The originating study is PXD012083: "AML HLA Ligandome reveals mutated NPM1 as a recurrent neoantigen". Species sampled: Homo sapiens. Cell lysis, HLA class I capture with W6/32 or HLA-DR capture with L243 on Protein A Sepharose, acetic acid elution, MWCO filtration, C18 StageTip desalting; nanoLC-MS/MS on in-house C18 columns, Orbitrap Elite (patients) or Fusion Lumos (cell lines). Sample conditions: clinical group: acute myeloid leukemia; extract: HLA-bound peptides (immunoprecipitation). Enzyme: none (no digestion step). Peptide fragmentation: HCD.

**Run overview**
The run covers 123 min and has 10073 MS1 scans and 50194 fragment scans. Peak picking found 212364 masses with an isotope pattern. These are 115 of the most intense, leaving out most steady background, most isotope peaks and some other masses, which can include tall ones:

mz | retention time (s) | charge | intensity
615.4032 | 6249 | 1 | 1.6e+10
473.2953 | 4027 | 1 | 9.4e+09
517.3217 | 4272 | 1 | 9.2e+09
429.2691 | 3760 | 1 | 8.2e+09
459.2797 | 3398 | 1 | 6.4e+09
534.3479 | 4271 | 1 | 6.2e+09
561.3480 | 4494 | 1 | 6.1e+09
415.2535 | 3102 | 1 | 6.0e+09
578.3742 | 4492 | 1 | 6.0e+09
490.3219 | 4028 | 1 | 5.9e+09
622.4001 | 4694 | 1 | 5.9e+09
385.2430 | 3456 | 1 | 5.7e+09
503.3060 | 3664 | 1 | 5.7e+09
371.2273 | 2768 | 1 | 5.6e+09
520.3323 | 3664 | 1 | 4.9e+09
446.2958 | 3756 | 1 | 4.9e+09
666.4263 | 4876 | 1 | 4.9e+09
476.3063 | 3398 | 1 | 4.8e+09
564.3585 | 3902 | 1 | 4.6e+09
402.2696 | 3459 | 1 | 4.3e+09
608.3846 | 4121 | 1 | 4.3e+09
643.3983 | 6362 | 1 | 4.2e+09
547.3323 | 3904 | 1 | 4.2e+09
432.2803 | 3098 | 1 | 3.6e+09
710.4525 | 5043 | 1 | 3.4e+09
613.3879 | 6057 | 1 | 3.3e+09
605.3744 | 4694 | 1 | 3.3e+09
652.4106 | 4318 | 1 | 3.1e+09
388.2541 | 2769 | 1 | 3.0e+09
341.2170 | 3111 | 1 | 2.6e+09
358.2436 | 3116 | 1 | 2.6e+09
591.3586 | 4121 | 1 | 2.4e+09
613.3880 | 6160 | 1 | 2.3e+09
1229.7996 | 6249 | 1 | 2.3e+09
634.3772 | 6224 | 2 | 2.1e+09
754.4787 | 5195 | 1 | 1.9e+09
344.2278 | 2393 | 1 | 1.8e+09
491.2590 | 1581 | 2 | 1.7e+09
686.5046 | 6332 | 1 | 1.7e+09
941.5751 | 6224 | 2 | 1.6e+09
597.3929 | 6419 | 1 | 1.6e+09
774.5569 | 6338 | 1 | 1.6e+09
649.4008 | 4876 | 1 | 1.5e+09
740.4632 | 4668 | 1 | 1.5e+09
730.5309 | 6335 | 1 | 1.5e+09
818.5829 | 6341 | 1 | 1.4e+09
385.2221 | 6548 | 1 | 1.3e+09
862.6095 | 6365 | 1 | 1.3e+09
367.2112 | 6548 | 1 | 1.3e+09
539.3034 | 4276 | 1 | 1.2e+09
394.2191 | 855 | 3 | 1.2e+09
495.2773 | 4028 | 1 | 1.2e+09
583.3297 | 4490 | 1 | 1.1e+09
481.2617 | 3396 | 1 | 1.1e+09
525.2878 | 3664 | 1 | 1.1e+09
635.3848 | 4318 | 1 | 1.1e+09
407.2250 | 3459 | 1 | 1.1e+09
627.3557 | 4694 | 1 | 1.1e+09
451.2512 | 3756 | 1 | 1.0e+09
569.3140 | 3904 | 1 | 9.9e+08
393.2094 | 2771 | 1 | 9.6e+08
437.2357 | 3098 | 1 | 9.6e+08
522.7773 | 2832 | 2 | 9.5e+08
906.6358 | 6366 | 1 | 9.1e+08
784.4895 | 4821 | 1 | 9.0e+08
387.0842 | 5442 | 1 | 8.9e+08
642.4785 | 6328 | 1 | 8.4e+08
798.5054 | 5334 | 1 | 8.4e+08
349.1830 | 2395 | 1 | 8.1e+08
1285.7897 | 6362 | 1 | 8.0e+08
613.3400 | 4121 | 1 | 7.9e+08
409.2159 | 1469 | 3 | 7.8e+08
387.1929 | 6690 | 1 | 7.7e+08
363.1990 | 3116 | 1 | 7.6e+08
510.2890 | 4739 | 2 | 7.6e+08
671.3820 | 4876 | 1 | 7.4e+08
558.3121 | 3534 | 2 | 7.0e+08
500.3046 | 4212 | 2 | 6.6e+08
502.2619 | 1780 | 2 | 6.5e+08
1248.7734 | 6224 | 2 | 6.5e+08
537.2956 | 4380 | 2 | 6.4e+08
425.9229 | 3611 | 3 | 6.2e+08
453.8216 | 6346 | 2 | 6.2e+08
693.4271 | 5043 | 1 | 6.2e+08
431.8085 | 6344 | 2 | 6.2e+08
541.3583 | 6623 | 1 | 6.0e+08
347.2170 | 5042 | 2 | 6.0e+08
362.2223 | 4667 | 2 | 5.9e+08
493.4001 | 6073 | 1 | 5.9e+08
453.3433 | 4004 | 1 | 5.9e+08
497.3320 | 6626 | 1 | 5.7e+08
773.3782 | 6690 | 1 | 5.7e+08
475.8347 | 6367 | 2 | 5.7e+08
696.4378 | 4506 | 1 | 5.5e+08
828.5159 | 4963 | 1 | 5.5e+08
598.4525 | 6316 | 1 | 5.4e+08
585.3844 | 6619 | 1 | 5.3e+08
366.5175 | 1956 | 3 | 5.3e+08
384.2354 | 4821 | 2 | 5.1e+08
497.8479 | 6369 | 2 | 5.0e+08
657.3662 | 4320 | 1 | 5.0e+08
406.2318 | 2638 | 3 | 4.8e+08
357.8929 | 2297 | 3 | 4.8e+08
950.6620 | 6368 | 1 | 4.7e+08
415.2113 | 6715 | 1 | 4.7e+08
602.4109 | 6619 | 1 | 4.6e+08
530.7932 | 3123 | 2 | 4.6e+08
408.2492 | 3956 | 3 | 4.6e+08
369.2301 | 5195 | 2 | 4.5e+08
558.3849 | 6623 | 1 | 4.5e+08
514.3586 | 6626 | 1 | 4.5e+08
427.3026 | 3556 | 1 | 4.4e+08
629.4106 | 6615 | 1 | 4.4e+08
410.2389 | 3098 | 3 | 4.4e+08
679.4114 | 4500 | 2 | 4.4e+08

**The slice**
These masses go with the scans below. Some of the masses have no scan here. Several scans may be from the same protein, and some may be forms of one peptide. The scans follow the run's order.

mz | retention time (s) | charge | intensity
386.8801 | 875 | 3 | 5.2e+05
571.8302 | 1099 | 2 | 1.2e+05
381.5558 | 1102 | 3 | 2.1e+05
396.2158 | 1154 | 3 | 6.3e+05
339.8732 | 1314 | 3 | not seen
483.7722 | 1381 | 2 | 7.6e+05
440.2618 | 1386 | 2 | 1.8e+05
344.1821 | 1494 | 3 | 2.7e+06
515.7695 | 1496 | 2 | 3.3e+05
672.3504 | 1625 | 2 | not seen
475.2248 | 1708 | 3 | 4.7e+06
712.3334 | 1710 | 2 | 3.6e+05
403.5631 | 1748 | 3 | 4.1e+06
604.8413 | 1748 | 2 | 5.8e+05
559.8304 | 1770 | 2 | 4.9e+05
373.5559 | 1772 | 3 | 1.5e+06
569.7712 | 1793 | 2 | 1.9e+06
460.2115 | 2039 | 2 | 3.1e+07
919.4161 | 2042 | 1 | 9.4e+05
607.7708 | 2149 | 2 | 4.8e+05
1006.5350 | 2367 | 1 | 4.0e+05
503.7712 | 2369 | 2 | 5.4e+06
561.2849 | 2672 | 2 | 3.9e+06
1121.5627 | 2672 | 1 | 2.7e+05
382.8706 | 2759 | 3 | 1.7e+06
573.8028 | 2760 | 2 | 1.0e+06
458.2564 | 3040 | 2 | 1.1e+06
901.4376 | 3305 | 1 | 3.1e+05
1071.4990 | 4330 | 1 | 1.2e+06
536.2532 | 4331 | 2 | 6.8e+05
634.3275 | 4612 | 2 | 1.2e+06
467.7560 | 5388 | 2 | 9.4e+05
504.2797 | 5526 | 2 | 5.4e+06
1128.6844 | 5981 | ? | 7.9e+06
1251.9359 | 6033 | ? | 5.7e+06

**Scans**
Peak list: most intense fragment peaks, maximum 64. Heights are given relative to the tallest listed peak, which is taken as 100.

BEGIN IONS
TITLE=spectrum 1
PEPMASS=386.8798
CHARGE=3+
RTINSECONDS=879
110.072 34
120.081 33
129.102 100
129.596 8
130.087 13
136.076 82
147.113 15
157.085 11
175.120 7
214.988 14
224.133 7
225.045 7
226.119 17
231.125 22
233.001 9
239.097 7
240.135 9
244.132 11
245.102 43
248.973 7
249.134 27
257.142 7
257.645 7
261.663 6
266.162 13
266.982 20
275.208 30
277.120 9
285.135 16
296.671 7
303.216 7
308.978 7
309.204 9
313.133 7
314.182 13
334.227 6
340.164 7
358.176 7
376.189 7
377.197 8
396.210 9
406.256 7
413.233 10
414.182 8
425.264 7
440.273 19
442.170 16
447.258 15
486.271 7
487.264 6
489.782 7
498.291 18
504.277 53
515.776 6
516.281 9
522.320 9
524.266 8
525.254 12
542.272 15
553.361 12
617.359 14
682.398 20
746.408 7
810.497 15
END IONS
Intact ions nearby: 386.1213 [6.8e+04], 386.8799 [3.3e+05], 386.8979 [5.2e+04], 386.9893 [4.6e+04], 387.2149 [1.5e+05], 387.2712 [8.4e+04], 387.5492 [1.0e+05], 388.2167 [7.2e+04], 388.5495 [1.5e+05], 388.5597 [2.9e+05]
Ions assigned: imm(H) 110.07; imm(F) 120.08; y1-18 129.10; y2-17^2+ 129.60; y1-17 130.09; y1 147.11; y4^2+ 224.13; y5-17^2+ 244.13; b2-17 249.13; b2 266.16; y2 275.21; b3-17 396.21; b3 413.23; y4 447.26; y5-18 486.27; y5 504.28; y9^2+ 515.78; b4-18 524.27; b4-17 525.25; b4 542.27; y6 617.36; y7 746.41
Likeliest peptide: KHFELGGDKK, 0.99

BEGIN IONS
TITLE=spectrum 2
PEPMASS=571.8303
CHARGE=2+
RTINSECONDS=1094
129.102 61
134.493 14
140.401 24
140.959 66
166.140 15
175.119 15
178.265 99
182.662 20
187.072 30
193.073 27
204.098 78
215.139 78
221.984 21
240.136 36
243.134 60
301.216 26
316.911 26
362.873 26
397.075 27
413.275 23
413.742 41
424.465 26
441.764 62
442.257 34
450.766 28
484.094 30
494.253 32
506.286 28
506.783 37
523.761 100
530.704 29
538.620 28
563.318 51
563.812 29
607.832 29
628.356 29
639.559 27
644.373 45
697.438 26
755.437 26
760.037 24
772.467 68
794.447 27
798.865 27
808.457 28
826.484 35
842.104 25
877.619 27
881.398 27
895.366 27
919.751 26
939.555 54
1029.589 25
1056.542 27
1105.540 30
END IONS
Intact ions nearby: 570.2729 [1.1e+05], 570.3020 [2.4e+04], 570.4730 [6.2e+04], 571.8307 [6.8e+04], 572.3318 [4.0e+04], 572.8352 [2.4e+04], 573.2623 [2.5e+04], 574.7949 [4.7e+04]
Ions assigned: y2-17 187.07; y2 204.10; a2 215.14; b2 243.13; b7^2+ 413.74; y8-17^2+ 442.26; y8^2+ 450.77; y9-18^2+ 506.29; prec-17^2+ 563.32; y6 644.37; b6 755.44; y7 772.47; b7 826.48; b8 939.56
Likeliest peptide: LEQKQKALNA, 0.99

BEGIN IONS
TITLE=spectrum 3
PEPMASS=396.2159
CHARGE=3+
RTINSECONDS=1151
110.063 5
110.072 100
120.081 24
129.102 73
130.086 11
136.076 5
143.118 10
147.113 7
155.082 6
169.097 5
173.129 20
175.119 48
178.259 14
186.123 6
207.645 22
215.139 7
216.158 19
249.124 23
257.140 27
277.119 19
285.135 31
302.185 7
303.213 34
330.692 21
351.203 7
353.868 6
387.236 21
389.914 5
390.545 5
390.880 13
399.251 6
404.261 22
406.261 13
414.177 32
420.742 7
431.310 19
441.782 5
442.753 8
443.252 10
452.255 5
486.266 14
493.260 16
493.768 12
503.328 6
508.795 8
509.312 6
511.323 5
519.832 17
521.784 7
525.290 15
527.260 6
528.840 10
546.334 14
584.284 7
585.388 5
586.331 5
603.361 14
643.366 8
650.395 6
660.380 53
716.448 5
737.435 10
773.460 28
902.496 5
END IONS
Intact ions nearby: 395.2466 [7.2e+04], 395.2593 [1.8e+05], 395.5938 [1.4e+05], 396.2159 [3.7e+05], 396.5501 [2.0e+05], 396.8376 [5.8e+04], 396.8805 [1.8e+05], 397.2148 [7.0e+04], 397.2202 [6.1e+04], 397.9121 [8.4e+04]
Ions assigned: imm(H) 110.07; imm(F) 120.08; y1 175.12; y3-17^2+ 207.65; y3^2+ 216.16; FE-28 internal 249.12; a2 257.14; FE internal 277.12; b2 285.14; y5^2+ 302.19; y2 303.21; y6^2+ 330.69; y7^2+ 387.24; prec-17^3+ 390.55; b3 414.18; y3 431.31; y8-18^2+ 442.75; y8-17^2+ 443.25; y9^2+ 525.29; b4 527.26; y4 546.33; b5 584.28; y5-17 586.33; y5 603.36; y6 660.38; y7 773.46; y8 902.50
Likeliest peptide: HFELGGDKKR, 0.99

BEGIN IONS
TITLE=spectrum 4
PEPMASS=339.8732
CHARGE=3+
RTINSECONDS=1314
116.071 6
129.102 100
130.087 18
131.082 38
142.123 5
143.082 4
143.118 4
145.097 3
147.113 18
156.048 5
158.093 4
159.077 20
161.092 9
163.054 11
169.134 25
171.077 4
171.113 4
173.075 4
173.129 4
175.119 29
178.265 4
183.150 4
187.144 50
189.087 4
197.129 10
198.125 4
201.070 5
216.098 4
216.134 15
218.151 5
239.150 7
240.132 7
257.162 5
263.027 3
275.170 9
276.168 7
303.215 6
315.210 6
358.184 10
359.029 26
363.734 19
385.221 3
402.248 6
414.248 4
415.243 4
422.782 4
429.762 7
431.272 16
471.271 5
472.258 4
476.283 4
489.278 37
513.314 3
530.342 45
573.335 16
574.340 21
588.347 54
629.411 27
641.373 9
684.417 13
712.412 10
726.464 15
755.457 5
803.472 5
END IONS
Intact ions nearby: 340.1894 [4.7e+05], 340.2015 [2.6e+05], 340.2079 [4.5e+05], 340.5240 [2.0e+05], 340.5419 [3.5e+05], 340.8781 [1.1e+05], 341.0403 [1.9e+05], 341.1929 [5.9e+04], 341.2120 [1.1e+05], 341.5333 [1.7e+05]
Ions assigned: y1-17 158.09; y1 175.12; a2 187.14; b2-18 197.13; y2-17 257.16; y3-17 385.22; y3 402.25; y4-18 471.27; y4 489.28; y5 588.35; y7 803.47
Likeliest peptide: TISKVSQVR, 0.99
Likely also present: TSCPVVQKR, charge 3, m/z 339.86; its peaks: b2 189.09; y2 303.22; y3 431.27; y4 530.34; y5 629.41; y6 726.46

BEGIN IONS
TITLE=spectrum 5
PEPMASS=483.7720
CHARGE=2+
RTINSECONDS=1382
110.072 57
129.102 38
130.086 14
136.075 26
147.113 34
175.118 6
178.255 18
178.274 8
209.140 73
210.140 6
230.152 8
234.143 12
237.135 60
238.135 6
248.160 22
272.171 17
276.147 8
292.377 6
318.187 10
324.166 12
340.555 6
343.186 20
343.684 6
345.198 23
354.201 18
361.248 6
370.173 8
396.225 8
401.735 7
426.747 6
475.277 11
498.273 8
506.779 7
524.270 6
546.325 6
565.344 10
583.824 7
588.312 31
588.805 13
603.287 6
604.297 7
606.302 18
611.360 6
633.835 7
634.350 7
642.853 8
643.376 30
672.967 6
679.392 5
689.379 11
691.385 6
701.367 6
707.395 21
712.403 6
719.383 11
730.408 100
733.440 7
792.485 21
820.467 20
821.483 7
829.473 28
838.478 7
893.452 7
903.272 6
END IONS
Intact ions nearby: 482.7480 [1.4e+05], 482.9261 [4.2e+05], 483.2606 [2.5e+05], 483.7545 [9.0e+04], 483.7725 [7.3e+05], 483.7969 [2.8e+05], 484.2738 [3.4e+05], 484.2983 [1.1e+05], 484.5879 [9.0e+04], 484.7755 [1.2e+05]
Ions assigned: imm(H) 110.07; y1-18 129.10; y1-17 130.09; y1 147.11; a2 209.14; y2-18 230.15; b2 237.14; y2 248.16; b3 324.17; y3 361.25; SPGQ internal 370.17; PGQL internal 396.23; y5 546.33; b6 606.30; y6 643.38; a7 691.39; b7-18 701.37; y7-18 712.40; b7 719.38; y7 730.41; y8 829.47
Likeliest peptide: HVSPGQLTK, 0.99

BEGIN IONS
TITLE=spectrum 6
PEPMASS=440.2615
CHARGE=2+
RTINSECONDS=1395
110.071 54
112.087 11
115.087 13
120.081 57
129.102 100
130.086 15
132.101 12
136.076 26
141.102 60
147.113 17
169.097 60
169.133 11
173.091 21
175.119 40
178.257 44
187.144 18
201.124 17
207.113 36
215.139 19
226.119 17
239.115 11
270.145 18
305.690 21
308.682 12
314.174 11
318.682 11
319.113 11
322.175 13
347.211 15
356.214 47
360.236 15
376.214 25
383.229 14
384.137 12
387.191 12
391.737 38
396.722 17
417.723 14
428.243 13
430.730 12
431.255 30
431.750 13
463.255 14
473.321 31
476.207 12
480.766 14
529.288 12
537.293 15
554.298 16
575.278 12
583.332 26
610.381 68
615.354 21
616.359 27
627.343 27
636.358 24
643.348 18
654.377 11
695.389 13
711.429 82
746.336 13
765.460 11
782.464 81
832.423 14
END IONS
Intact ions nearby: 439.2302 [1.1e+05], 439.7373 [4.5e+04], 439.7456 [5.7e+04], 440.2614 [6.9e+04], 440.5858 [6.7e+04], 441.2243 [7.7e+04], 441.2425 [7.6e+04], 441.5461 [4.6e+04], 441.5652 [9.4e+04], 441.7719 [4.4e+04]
Ions assigned: imm(H) 110.07; imm(R-17) 112.09; y1-18 129.10; y1-17 130.09; a2 141.10; y1 147.11; b2 169.10; AT internal 173.09; TH internal 239.12; b3 270.15; y5^2+ 305.69; y6-18^2+ 347.21; y6^2+ 356.21; y3 360.24; y7-17^2+ 383.23; y7^2+ 391.74; prec-18^2+ 431.26; prec-17^2+ 431.75; y4 473.32; y5 610.38; y6 711.43; y7 782.46
Likeliest peptide: PATHIRGK, 0.99

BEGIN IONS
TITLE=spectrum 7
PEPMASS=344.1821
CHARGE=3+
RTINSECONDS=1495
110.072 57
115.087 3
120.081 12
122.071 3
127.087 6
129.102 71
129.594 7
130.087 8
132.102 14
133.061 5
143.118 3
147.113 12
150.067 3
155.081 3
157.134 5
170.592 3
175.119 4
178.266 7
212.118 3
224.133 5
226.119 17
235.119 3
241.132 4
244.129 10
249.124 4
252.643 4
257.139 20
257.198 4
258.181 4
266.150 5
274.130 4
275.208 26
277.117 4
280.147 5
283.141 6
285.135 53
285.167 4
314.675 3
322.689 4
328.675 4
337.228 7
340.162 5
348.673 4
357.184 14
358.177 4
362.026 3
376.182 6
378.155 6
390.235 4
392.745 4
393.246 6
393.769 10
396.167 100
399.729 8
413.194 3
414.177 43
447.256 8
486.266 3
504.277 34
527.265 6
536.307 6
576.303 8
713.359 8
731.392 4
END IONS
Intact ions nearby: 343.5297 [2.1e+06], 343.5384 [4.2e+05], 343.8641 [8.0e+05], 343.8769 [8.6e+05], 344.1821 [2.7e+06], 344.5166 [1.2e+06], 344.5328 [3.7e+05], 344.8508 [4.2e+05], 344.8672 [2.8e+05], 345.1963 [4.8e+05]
Relative to scan 1, this peptide measures about 128.09 Da lighter. Recurring here: scan 1's y1, y2, y4, y4^2+ and y5. Shifted by that mass: scan 1's b3 to 285.14 (b2 here), b4 to 414.18 (b3 here).
Ions assigned: imm(H) 110.07; imm(F) 120.08; y1-18 129.10; y2-17^2+ 129.59; y1-17 130.09; y1 147.11; y4^2+ 224.13; y5-17^2+ 244.13; FE-28 internal 249.12; y5^2+ 252.64; a2 257.14; y2-18 257.20; y2-17 258.18; y2 275.21; FE internal 277.12; b2 285.14; y3 390.24; b3-18 396.17; b3 414.18; y4 447.26; y5-18 486.27; y5 504.28; b4 527.27
Likeliest peptide: HFELGGDKK, 0.99

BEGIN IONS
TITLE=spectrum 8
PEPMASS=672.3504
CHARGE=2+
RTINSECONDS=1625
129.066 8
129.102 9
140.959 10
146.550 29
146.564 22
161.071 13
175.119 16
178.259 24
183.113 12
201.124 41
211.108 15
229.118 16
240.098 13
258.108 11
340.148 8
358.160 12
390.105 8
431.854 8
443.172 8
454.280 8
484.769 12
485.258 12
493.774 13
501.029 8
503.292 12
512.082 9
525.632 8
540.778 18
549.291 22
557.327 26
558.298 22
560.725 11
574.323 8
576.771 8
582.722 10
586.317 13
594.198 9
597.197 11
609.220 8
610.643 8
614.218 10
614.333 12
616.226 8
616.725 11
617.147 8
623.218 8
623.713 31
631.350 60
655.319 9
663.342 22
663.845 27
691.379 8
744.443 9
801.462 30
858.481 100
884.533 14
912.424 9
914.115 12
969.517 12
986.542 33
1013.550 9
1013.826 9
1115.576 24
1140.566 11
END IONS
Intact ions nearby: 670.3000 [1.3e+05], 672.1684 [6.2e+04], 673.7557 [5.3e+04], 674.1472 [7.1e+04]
Ions assigned: GA internal 129.07; y1 175.12; a2 201.12; b2-18 211.11; b2 229.12; EQ-18 internal 240.10; EQ internal 258.11; b3-18 340.15; b3 358.16; y10-18^2+ 484.77; y10-17^2+ 485.26; y10^2+ 493.77; y4 503.29; y11-18^2+ 549.29; y11^2+ 558.30; y5 574.32; b12-17^2+ 576.77; y6-17 614.33; y6 631.35; prec-18^2+ 663.34; prec-17^2+ 663.85; y7 744.44; y8 801.46; y9 858.48; y10-17 969.52; y10 986.54; y11 1115.58
Likeliest peptide: EVEQGGIGAEAKR, 0.99

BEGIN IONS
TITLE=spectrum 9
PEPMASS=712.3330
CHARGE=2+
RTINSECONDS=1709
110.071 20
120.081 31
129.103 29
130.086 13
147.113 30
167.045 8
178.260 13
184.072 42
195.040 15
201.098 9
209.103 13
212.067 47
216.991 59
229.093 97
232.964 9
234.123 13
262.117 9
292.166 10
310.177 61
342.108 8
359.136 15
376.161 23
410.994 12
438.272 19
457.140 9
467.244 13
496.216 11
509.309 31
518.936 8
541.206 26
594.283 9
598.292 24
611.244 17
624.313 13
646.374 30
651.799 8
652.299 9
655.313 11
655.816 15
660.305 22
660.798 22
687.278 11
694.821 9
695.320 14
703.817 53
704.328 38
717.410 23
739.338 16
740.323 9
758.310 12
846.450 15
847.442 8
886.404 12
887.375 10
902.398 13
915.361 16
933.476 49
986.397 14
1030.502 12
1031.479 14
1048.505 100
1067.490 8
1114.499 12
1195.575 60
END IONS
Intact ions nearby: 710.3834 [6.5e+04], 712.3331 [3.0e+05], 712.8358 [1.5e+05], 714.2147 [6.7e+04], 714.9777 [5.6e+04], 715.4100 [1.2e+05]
Ions assigned: imm(H) 110.07; imm(F) 120.08; y1-18 129.10; y1-17 130.09; y1 147.11; a2 201.10; AH internal 209.10; b2-17 212.07; b2 229.09; NF-28 internal 234.12; NF internal 262.12; y2-18 292.17; y2 310.18; b3-17 359.14; b3 376.16; y3 438.27; y8^2+ 467.24; y4 509.31; y10^2+ 598.29; y5 646.37; y11^2+ 655.31; y11^2+ 13C 655.82; prec-17^2+ 703.82; y6 717.41; y7 846.45; b8 915.36; y8 933.48; b9 986.40; y9-18 1030.50; y9-17 1031.48; y9 1048.51; b10 1114.50; y10 1195.58
Likeliest peptide: NNFDSEAHAKYK, 0.99

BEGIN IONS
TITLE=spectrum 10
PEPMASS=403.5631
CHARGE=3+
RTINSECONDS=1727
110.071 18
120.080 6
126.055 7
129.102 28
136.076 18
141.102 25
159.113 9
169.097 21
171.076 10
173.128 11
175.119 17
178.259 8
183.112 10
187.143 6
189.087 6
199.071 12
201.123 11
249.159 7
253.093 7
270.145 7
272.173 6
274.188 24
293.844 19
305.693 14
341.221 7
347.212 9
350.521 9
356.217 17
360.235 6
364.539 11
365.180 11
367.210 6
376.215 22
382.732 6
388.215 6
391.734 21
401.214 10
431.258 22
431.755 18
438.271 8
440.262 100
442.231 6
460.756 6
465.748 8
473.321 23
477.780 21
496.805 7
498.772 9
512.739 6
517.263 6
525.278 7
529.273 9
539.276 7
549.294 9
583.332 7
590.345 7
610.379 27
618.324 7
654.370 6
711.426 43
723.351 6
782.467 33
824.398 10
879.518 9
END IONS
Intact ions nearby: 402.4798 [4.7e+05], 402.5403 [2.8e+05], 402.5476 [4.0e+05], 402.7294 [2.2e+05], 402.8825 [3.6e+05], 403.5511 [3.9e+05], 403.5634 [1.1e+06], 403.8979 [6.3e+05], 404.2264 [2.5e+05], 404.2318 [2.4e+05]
Relative to scan 6, the neutral mass is about 329.16 Da heavier. The peaks in common include that scan's y3, y4, y5, y5^2+, y6, y6^2+, y7 and y7^2+.
Ions assigned: imm(H) 110.07; y1-18 129.10; PA-28 internal 141.10; PA internal 169.10; SL-28 internal 173.13; SL-18 internal 183.11; a2 189.09; b2-18 199.07; SL internal 201.12; PAT internal 270.15; y8^3+ 293.84; y5^2+ 305.69; y6-18^2+ 347.21; y6^2+ 356.22; y3 360.24; y7-18^2+ 382.73; y7^2+ 391.73; y8-18^2+ 431.26; y8^2+ 440.26; y4 473.32; y9^2+ 496.81; y5 610.38; y6 711.43; y7 782.47; y8 879.52
Likeliest peptide: ESLPATHIRGK, 0.99

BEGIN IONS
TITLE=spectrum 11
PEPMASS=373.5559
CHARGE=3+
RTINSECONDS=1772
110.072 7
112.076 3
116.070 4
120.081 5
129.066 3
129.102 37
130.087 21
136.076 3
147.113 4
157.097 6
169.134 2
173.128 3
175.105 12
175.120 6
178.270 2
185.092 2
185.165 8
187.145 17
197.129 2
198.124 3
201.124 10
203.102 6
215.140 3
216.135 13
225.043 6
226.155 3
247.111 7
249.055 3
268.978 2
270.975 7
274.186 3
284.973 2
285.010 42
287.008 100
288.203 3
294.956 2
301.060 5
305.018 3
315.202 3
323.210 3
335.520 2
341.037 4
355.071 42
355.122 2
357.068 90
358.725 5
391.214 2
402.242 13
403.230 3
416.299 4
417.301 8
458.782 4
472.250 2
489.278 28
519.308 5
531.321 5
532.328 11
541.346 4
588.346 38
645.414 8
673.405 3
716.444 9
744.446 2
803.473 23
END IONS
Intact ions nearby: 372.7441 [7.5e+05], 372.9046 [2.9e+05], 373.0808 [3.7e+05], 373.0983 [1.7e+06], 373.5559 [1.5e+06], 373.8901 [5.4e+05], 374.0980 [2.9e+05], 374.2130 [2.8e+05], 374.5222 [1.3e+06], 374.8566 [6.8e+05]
Compared with scan 4, this peptide measures about 101.05 Da heavier. Shared peaks include scan 4's y1, y3, y4, y5 and y7.
Ions assigned: a2 175.11; y1 175.12; b2-18 185.09; b2 203.10; y2 274.19; SKV internal 315.20; y6^2+ 358.73; y3 402.24; y8^2+ 458.78; y4-17 472.25; y4 489.28; b5 531.32; y5 588.35; y6 716.44; y7 803.47
Likeliest peptide: TTISKVSQVR, 0.99

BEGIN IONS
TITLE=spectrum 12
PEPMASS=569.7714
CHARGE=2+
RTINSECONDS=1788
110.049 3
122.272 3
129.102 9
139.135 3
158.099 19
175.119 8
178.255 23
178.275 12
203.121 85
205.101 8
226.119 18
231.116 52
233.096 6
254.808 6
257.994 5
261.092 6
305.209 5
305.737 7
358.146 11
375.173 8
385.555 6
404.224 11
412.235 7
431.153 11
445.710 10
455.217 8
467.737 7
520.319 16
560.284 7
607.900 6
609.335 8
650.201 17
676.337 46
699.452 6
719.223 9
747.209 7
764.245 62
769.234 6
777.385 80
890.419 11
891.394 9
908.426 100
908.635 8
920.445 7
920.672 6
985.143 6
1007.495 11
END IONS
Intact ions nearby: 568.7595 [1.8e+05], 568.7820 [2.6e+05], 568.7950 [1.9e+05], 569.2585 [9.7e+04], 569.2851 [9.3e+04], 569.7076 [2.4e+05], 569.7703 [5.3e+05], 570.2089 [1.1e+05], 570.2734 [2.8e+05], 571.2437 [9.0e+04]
Ions assigned: y1 175.12; a2 203.12; MT-28 internal 205.10; b2 231.12; MT internal 233.10; y4 404.22; y9-18^2+ 445.71; y7 676.34; y8 777.39; y9-18 890.42; y9-17 891.39; y9 908.43; y10 1007.50
Likeliest peptide: MVMTGSQGATR, 0.99

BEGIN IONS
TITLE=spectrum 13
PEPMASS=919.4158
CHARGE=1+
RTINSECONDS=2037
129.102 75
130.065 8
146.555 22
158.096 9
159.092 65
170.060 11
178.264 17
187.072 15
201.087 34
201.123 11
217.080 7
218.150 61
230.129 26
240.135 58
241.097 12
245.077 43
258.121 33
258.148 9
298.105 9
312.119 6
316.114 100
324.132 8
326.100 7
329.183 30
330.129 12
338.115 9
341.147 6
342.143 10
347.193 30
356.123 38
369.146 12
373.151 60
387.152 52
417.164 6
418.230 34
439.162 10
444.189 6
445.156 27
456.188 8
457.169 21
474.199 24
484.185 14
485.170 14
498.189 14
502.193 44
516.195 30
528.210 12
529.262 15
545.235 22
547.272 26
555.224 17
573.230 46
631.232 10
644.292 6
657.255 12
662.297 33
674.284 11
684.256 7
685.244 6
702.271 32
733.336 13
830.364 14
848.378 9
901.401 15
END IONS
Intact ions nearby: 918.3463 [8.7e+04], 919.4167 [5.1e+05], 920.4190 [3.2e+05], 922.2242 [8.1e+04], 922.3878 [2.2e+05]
Ions assigned: imm(W) 159.09; AD internal 187.07; EA internal 201.09; DE-28 internal 217.08; y2 218.15; a2 230.13; DE internal 245.08; b2 258.12; ADE-18 internal 298.11; EAE-18 internal 312.12; ADE internal 316.11; y3-18 329.18; EAE internal 330.13; y3 347.19; b3 373.15; ADEA internal 387.15; y4 418.23; DEAE internal 445.16; a4 474.20; b4-18 484.19; b4 502.19; y5-18 529.26; a5 545.24; y5 547.27; b5-18 555.22; b5 573.23; y6-18 644.29; y6 662.30; b6-18 684.26; b6 702.27; y7 733.34; b7 830.36; prec-18 901.40
Likeliest peptide: WADEAEKA, 0.99

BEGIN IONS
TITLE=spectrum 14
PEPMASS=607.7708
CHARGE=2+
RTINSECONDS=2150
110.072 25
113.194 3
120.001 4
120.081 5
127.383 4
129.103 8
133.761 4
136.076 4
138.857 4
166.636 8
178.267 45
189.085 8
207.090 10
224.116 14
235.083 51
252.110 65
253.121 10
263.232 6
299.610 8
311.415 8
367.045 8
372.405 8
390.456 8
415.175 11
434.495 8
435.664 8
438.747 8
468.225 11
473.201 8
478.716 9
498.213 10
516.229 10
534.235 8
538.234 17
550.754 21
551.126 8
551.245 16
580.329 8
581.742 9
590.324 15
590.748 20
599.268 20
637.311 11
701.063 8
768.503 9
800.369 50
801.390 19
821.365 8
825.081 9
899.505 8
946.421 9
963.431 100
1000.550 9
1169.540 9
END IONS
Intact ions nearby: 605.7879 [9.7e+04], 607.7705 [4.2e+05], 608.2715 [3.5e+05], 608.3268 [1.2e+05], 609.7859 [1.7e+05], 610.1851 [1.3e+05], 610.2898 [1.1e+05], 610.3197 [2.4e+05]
Ions assigned: imm(H) 110.07; imm(F) 120.08; imm(Y) 136.08; a2 224.12; b2-17 235.08; b2 252.11; y2 253.12; b3 415.18; b7-17^2+ 473.20; b8-18^2+ 516.23; y8^2+ 550.75; prec-17^2+ 599.27; y5 637.31; y6 800.37; y7-17 946.42; y7 963.43
Likeliest peptide: NHYYRNNSF, 0.99

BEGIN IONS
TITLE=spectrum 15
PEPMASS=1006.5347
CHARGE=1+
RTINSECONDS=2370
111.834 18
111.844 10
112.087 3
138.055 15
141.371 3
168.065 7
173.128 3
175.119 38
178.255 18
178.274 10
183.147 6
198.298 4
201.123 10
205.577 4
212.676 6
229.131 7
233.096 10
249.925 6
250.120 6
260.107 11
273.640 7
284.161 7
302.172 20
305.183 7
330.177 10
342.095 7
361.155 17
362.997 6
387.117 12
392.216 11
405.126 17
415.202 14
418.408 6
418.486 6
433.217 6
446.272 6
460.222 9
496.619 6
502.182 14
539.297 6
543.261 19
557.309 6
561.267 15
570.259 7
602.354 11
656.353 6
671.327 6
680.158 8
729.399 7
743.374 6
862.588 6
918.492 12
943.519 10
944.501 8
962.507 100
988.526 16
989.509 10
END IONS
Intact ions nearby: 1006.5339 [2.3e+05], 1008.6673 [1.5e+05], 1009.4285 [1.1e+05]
Ions assigned: imm(R-17) 112.09; a2 173.13; y1 175.12; b2 201.12; b3 302.17; TMQ internal 361.16; b4-18 415.20; b4 433.22; y4 446.27; VTMQ internal 460.22; b5-18 543.26; y5-17 557.31; b5 561.27; b7-18 743.37; prec-18 988.53; prec-17 989.51
Likeliest peptide: TVTMQVTAR, 0.99

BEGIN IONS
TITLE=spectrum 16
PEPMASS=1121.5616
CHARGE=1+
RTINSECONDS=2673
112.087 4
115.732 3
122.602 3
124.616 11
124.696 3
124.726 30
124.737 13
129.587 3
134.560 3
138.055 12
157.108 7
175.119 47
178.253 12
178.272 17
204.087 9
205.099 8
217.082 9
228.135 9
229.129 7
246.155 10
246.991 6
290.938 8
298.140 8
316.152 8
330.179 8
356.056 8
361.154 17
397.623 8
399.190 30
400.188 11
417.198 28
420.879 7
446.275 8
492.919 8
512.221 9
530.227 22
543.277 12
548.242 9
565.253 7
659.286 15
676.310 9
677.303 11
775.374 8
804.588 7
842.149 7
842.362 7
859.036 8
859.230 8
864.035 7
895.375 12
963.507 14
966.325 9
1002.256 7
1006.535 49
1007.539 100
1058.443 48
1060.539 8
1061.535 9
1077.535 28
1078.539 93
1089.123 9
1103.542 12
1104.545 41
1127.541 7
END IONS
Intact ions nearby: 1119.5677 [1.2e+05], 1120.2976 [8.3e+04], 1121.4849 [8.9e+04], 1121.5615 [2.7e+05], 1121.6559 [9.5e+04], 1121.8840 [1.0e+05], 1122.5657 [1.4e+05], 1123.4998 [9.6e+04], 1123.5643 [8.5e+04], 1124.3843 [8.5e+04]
Against scan 15, the neutral mass is about 115.03 Da heavier. Recurring here: that scan's y1 and y4. Shifted by that mass: scan 15's b2 to 316.15 (b3 here), b3 to 417.20 (b4 here), b4 to 548.24 (b5 here), b5 to 676.31 (b6 here).
Ions assigned: imm(R-17) 112.09; y1-18 157.11; y1 175.12; b2 217.08; y2 246.16; b3 316.15; TMQ internal 361.15; b4 417.20; y4 446.28; b5-18 530.23; b5 548.24; b6 676.31; b7 775.37; y9 1006.54; prec-18 1103.54; prec-17 1104.55
Likeliest peptide: DTVTMQVTAR, 0.99

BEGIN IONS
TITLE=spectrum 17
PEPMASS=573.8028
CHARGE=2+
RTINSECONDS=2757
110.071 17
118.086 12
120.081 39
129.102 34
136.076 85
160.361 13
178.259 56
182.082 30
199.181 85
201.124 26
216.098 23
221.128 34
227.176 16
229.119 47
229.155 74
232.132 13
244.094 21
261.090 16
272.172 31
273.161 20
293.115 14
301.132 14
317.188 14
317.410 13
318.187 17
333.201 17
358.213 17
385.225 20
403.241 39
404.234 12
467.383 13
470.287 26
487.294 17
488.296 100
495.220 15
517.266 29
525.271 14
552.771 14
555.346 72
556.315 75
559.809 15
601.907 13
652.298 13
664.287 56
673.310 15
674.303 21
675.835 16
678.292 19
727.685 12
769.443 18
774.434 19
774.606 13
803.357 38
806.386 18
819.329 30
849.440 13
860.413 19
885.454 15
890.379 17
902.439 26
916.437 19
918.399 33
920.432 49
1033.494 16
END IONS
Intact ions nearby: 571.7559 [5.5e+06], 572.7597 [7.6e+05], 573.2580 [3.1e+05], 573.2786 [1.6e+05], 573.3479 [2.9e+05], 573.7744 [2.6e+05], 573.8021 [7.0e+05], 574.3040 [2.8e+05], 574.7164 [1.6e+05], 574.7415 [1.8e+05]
Ions assigned: imm(H) 110.07; y1 118.09; imm(Y) 136.08; a2 199.18; b2 227.18; y2-18 229.12; b6^2+ 385.23; y8^2+ 517.27; y5 678.29; b6 769.44; y6 806.39; y7 920.43
Likeliest peptide: IINKHYMEV, 0.95

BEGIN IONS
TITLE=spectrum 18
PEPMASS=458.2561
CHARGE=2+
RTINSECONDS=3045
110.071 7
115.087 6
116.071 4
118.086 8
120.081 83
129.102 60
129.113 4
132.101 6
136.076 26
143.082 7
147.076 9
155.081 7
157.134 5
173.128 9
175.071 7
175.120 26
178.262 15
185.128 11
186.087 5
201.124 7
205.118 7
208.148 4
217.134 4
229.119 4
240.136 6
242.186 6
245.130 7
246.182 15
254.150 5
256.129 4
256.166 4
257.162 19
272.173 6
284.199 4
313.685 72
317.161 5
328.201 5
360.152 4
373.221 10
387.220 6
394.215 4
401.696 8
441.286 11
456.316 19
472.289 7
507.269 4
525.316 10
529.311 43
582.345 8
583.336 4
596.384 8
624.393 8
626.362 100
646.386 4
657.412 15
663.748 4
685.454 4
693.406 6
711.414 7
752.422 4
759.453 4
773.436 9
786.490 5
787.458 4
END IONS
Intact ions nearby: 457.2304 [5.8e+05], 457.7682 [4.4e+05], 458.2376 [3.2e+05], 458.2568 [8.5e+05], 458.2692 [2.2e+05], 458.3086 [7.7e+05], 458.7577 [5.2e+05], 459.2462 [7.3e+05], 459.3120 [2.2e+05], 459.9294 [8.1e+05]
Ions assigned: a2 115.09; imm(F) 120.08; imm(R) 129.11; b2 143.08; PG internal 155.08; VT-28 internal 173.13; y1 175.12; VT internal 201.12; FP-28 internal 217.13; FP internal 245.13; PGV internal 254.15; y2 272.17; y6^2+ 313.69; y3 373.22; y7^2+ 387.22; y4 472.29; y5 529.31; y6 626.36; y7 773.44
Likeliest peptide: AAFPGVTPR, 0.99

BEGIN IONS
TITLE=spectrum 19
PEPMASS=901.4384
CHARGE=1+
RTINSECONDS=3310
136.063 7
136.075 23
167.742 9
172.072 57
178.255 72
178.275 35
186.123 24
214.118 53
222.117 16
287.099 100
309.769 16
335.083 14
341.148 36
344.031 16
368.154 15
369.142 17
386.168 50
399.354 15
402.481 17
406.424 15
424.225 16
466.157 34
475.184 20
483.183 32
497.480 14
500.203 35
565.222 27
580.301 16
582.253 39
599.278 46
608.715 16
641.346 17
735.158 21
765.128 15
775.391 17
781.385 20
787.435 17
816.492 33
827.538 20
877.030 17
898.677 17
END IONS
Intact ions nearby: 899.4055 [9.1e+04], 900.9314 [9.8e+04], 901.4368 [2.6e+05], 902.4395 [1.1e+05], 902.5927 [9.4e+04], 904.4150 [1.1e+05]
Ions assigned: b2 172.07; b3 287.10; b4-18 368.15; b4-17 369.14; b4 386.17; b5-17 483.18; b5 500.20; b6-17 582.25; b6 599.28
Likeliest peptide: NGDVNVNGL, 0.90

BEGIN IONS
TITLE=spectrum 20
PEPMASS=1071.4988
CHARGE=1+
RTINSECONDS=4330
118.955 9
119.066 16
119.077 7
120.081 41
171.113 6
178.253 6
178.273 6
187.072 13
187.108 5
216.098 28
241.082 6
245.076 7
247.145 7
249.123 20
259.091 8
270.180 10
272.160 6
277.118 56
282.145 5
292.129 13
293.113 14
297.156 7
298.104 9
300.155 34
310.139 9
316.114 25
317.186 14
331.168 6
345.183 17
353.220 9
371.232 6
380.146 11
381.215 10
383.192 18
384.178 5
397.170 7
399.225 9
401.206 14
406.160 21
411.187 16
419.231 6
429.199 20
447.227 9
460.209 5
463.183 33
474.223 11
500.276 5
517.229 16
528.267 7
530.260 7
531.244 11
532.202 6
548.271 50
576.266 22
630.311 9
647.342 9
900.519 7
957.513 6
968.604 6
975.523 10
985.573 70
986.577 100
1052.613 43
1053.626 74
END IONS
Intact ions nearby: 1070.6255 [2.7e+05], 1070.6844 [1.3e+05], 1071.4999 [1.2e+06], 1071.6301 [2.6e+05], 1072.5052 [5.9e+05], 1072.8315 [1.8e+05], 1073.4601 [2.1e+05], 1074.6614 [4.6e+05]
Ions assigned: imm(F) 120.08; a2 249.12; b2 277.12; y2-18 292.13; y2 310.14; y3 397.17; b3 406.16; b4 463.18; a5 548.27; b5 576.27
Likeliest peptide: FEEGLVSQY, 0.99

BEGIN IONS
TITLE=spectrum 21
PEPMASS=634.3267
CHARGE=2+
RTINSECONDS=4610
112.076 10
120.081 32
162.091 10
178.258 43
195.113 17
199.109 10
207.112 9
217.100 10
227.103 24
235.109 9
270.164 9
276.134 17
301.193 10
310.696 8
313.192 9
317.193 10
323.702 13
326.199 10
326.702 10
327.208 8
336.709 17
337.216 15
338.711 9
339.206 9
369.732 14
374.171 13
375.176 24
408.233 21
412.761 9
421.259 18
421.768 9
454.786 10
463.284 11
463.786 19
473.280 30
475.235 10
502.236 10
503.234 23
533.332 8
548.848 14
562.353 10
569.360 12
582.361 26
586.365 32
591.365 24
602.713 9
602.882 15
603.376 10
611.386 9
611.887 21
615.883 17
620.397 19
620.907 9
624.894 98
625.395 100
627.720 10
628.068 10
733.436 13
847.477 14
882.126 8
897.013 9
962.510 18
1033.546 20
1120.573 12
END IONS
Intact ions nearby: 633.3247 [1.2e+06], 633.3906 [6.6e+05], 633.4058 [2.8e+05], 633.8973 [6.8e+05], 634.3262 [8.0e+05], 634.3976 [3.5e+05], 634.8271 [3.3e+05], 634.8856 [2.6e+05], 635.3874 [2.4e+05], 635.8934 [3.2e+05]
Ions assigned: imm(F) 120.08; a2 207.11; b2-18 217.10; b2 235.11; y4 473.28; y5 586.37; y6 733.44; y7 847.48; y8 962.51; y9 1033.55; y10 1120.57
Likeliest peptide: FSADNFIGIQR, 0.99

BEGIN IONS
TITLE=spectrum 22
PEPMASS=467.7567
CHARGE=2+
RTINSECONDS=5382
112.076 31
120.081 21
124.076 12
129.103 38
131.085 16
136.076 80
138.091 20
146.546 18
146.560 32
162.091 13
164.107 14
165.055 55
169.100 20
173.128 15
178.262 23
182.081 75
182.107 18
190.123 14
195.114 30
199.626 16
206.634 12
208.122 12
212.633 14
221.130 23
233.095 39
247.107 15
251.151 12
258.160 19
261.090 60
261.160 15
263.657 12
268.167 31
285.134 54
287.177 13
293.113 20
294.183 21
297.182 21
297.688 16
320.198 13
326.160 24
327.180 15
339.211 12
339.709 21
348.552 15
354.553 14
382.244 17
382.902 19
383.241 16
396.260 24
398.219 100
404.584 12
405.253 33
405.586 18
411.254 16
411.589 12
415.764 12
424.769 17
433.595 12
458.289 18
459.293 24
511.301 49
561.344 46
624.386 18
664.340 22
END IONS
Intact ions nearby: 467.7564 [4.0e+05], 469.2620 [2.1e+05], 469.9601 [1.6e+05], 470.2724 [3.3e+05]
Ions assigned: imm(F) 120.08; imm(Y) 136.08; y1 182.08; b2 285.13; y2-18 293.11; b3 398.22; b4 511.30; b5 624.39
Likeliest peptide: FHLILEY, 0.90

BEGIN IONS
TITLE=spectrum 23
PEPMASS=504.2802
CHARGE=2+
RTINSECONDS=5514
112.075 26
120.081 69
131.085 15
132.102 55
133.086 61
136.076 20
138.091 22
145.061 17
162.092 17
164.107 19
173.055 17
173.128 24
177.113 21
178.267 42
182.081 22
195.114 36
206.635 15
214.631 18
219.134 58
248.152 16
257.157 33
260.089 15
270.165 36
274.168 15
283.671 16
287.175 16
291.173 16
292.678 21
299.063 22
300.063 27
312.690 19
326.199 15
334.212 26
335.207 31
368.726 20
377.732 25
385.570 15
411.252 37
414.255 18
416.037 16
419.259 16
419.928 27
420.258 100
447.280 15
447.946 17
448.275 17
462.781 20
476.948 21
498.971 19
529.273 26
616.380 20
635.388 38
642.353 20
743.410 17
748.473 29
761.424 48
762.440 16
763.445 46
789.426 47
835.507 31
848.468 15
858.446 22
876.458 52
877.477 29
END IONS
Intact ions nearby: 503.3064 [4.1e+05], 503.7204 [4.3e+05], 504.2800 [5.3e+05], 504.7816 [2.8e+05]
Ions assigned: imm(F) 120.08; y1 132.10; a2 145.06; b2 173.06; y2 219.13; b3 260.09; b5 529.27; y5 635.39; b6 642.35; y6 748.47; b7 789.43; y7 835.51; a8 848.47; b8-18 858.45; b8 876.46
Likeliest peptide: DGSIRIFSL, 0.99

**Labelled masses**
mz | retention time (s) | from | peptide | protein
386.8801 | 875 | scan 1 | KHFELGGDKK | RPL36A (or a close relative)
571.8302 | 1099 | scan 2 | LEQKQKALNA | COPG1
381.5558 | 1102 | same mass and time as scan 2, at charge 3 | LEQKQKALNA | COPG1
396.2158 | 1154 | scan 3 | HFELGGDKKR | RPL36A (or a close relative)
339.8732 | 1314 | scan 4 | TISKVSQVR | WDR3
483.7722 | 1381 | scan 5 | HVSPGQLTK | CCNYL1
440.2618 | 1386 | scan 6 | PATHIRGK | MTA2 (or a close relative)
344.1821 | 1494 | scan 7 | HFELGGDKK | RPL36A (or a close relative)
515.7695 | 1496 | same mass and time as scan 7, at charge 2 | HFELGGDKK | RPL36A (or a close relative)
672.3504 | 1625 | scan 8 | EVEQGGIGAEAKR | BAHCC1
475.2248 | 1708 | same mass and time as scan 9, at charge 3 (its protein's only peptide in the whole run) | NNFDSEAHAKYK | INTS10 (rests on one peptide)
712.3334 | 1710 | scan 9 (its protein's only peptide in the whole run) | NNFDSEAHAKYK | INTS10 (rests on one peptide)
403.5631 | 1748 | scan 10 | ESLPATHIRGK | MTA2 (or a close relative)
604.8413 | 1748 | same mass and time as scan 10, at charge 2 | ESLPATHIRGK | MTA2 (or a close relative)
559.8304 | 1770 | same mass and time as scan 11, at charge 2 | TTISKVSQVR | WDR3
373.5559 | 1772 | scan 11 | TTISKVSQVR | WDR3
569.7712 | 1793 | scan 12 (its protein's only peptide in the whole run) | MVMTGSQGATR | NOC4L (rests on one peptide)
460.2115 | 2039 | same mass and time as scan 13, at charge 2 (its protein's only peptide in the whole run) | WADEAEKA | SELPLG (rests on one peptide)
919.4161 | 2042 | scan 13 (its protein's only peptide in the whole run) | WADEAEKA | SELPLG (rests on one peptide)
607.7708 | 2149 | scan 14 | NHYYRNNSF | PARN
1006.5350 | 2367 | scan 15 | TVTMQVTAR | COPG1
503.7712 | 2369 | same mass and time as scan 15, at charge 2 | TVTMQVTAR | COPG1
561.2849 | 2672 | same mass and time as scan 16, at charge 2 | DTVTMQVTAR | COPG1
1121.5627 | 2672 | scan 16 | DTVTMQVTAR | COPG1
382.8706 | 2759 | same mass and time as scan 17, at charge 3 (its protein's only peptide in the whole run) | IINKHYMEV | SGO2 (rests on one peptide)
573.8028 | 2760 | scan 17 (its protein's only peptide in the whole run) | IINKHYMEV | SGO2 (rests on one peptide)
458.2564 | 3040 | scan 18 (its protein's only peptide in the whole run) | AAFPGVTPR | NISCH (rests on one peptide)
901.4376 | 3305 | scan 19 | NGDVNVNGL | BAZ2A
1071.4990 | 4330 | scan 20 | FEEGLVSQY | NOC3L
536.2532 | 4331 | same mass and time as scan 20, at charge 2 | FEEGLVSQY | NOC3L
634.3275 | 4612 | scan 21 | FSADNFIGIQR | CCNYL1
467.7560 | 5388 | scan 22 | FHLILEY | -
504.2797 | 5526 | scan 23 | DGSIRIFSL | WDR3
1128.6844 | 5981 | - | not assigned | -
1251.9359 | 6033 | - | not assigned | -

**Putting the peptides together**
- Scans 1, 3 and 7: 3 peptides of Large ribosomal subunit protein eL42 (RPL36A, P83881). These scans cover residues 89-99 of its 106 residues. Each could also come from a close relative.
- Scans 2, 15 and 16: 3 peptides of Coatomer subunit gamma-1 (COPG1, Q9Y678). These scans cover residues 535-544 and 850-859 of its 874 residues.
- Scans 4, 11 and 23: 3 peptides of WD repeat-containing protein 3 (WDR3, Q9UNX4). These scans cover residues 86-94 and 883-892 of its 943 residues.
- Scans 5 and 21: 2 peptides of Cyclin-Y-like protein 1 (CCNYL1, Q8N7R7). These scans cover residues 110-118 and 343-353 of its 359 residues.
- Scans 6 and 10: 2 peptides of Metastasis-associated protein MTA2 (MTA2, O94776). These scans cover residues 95-105 of its 668 residues. Each could also come from a close relative.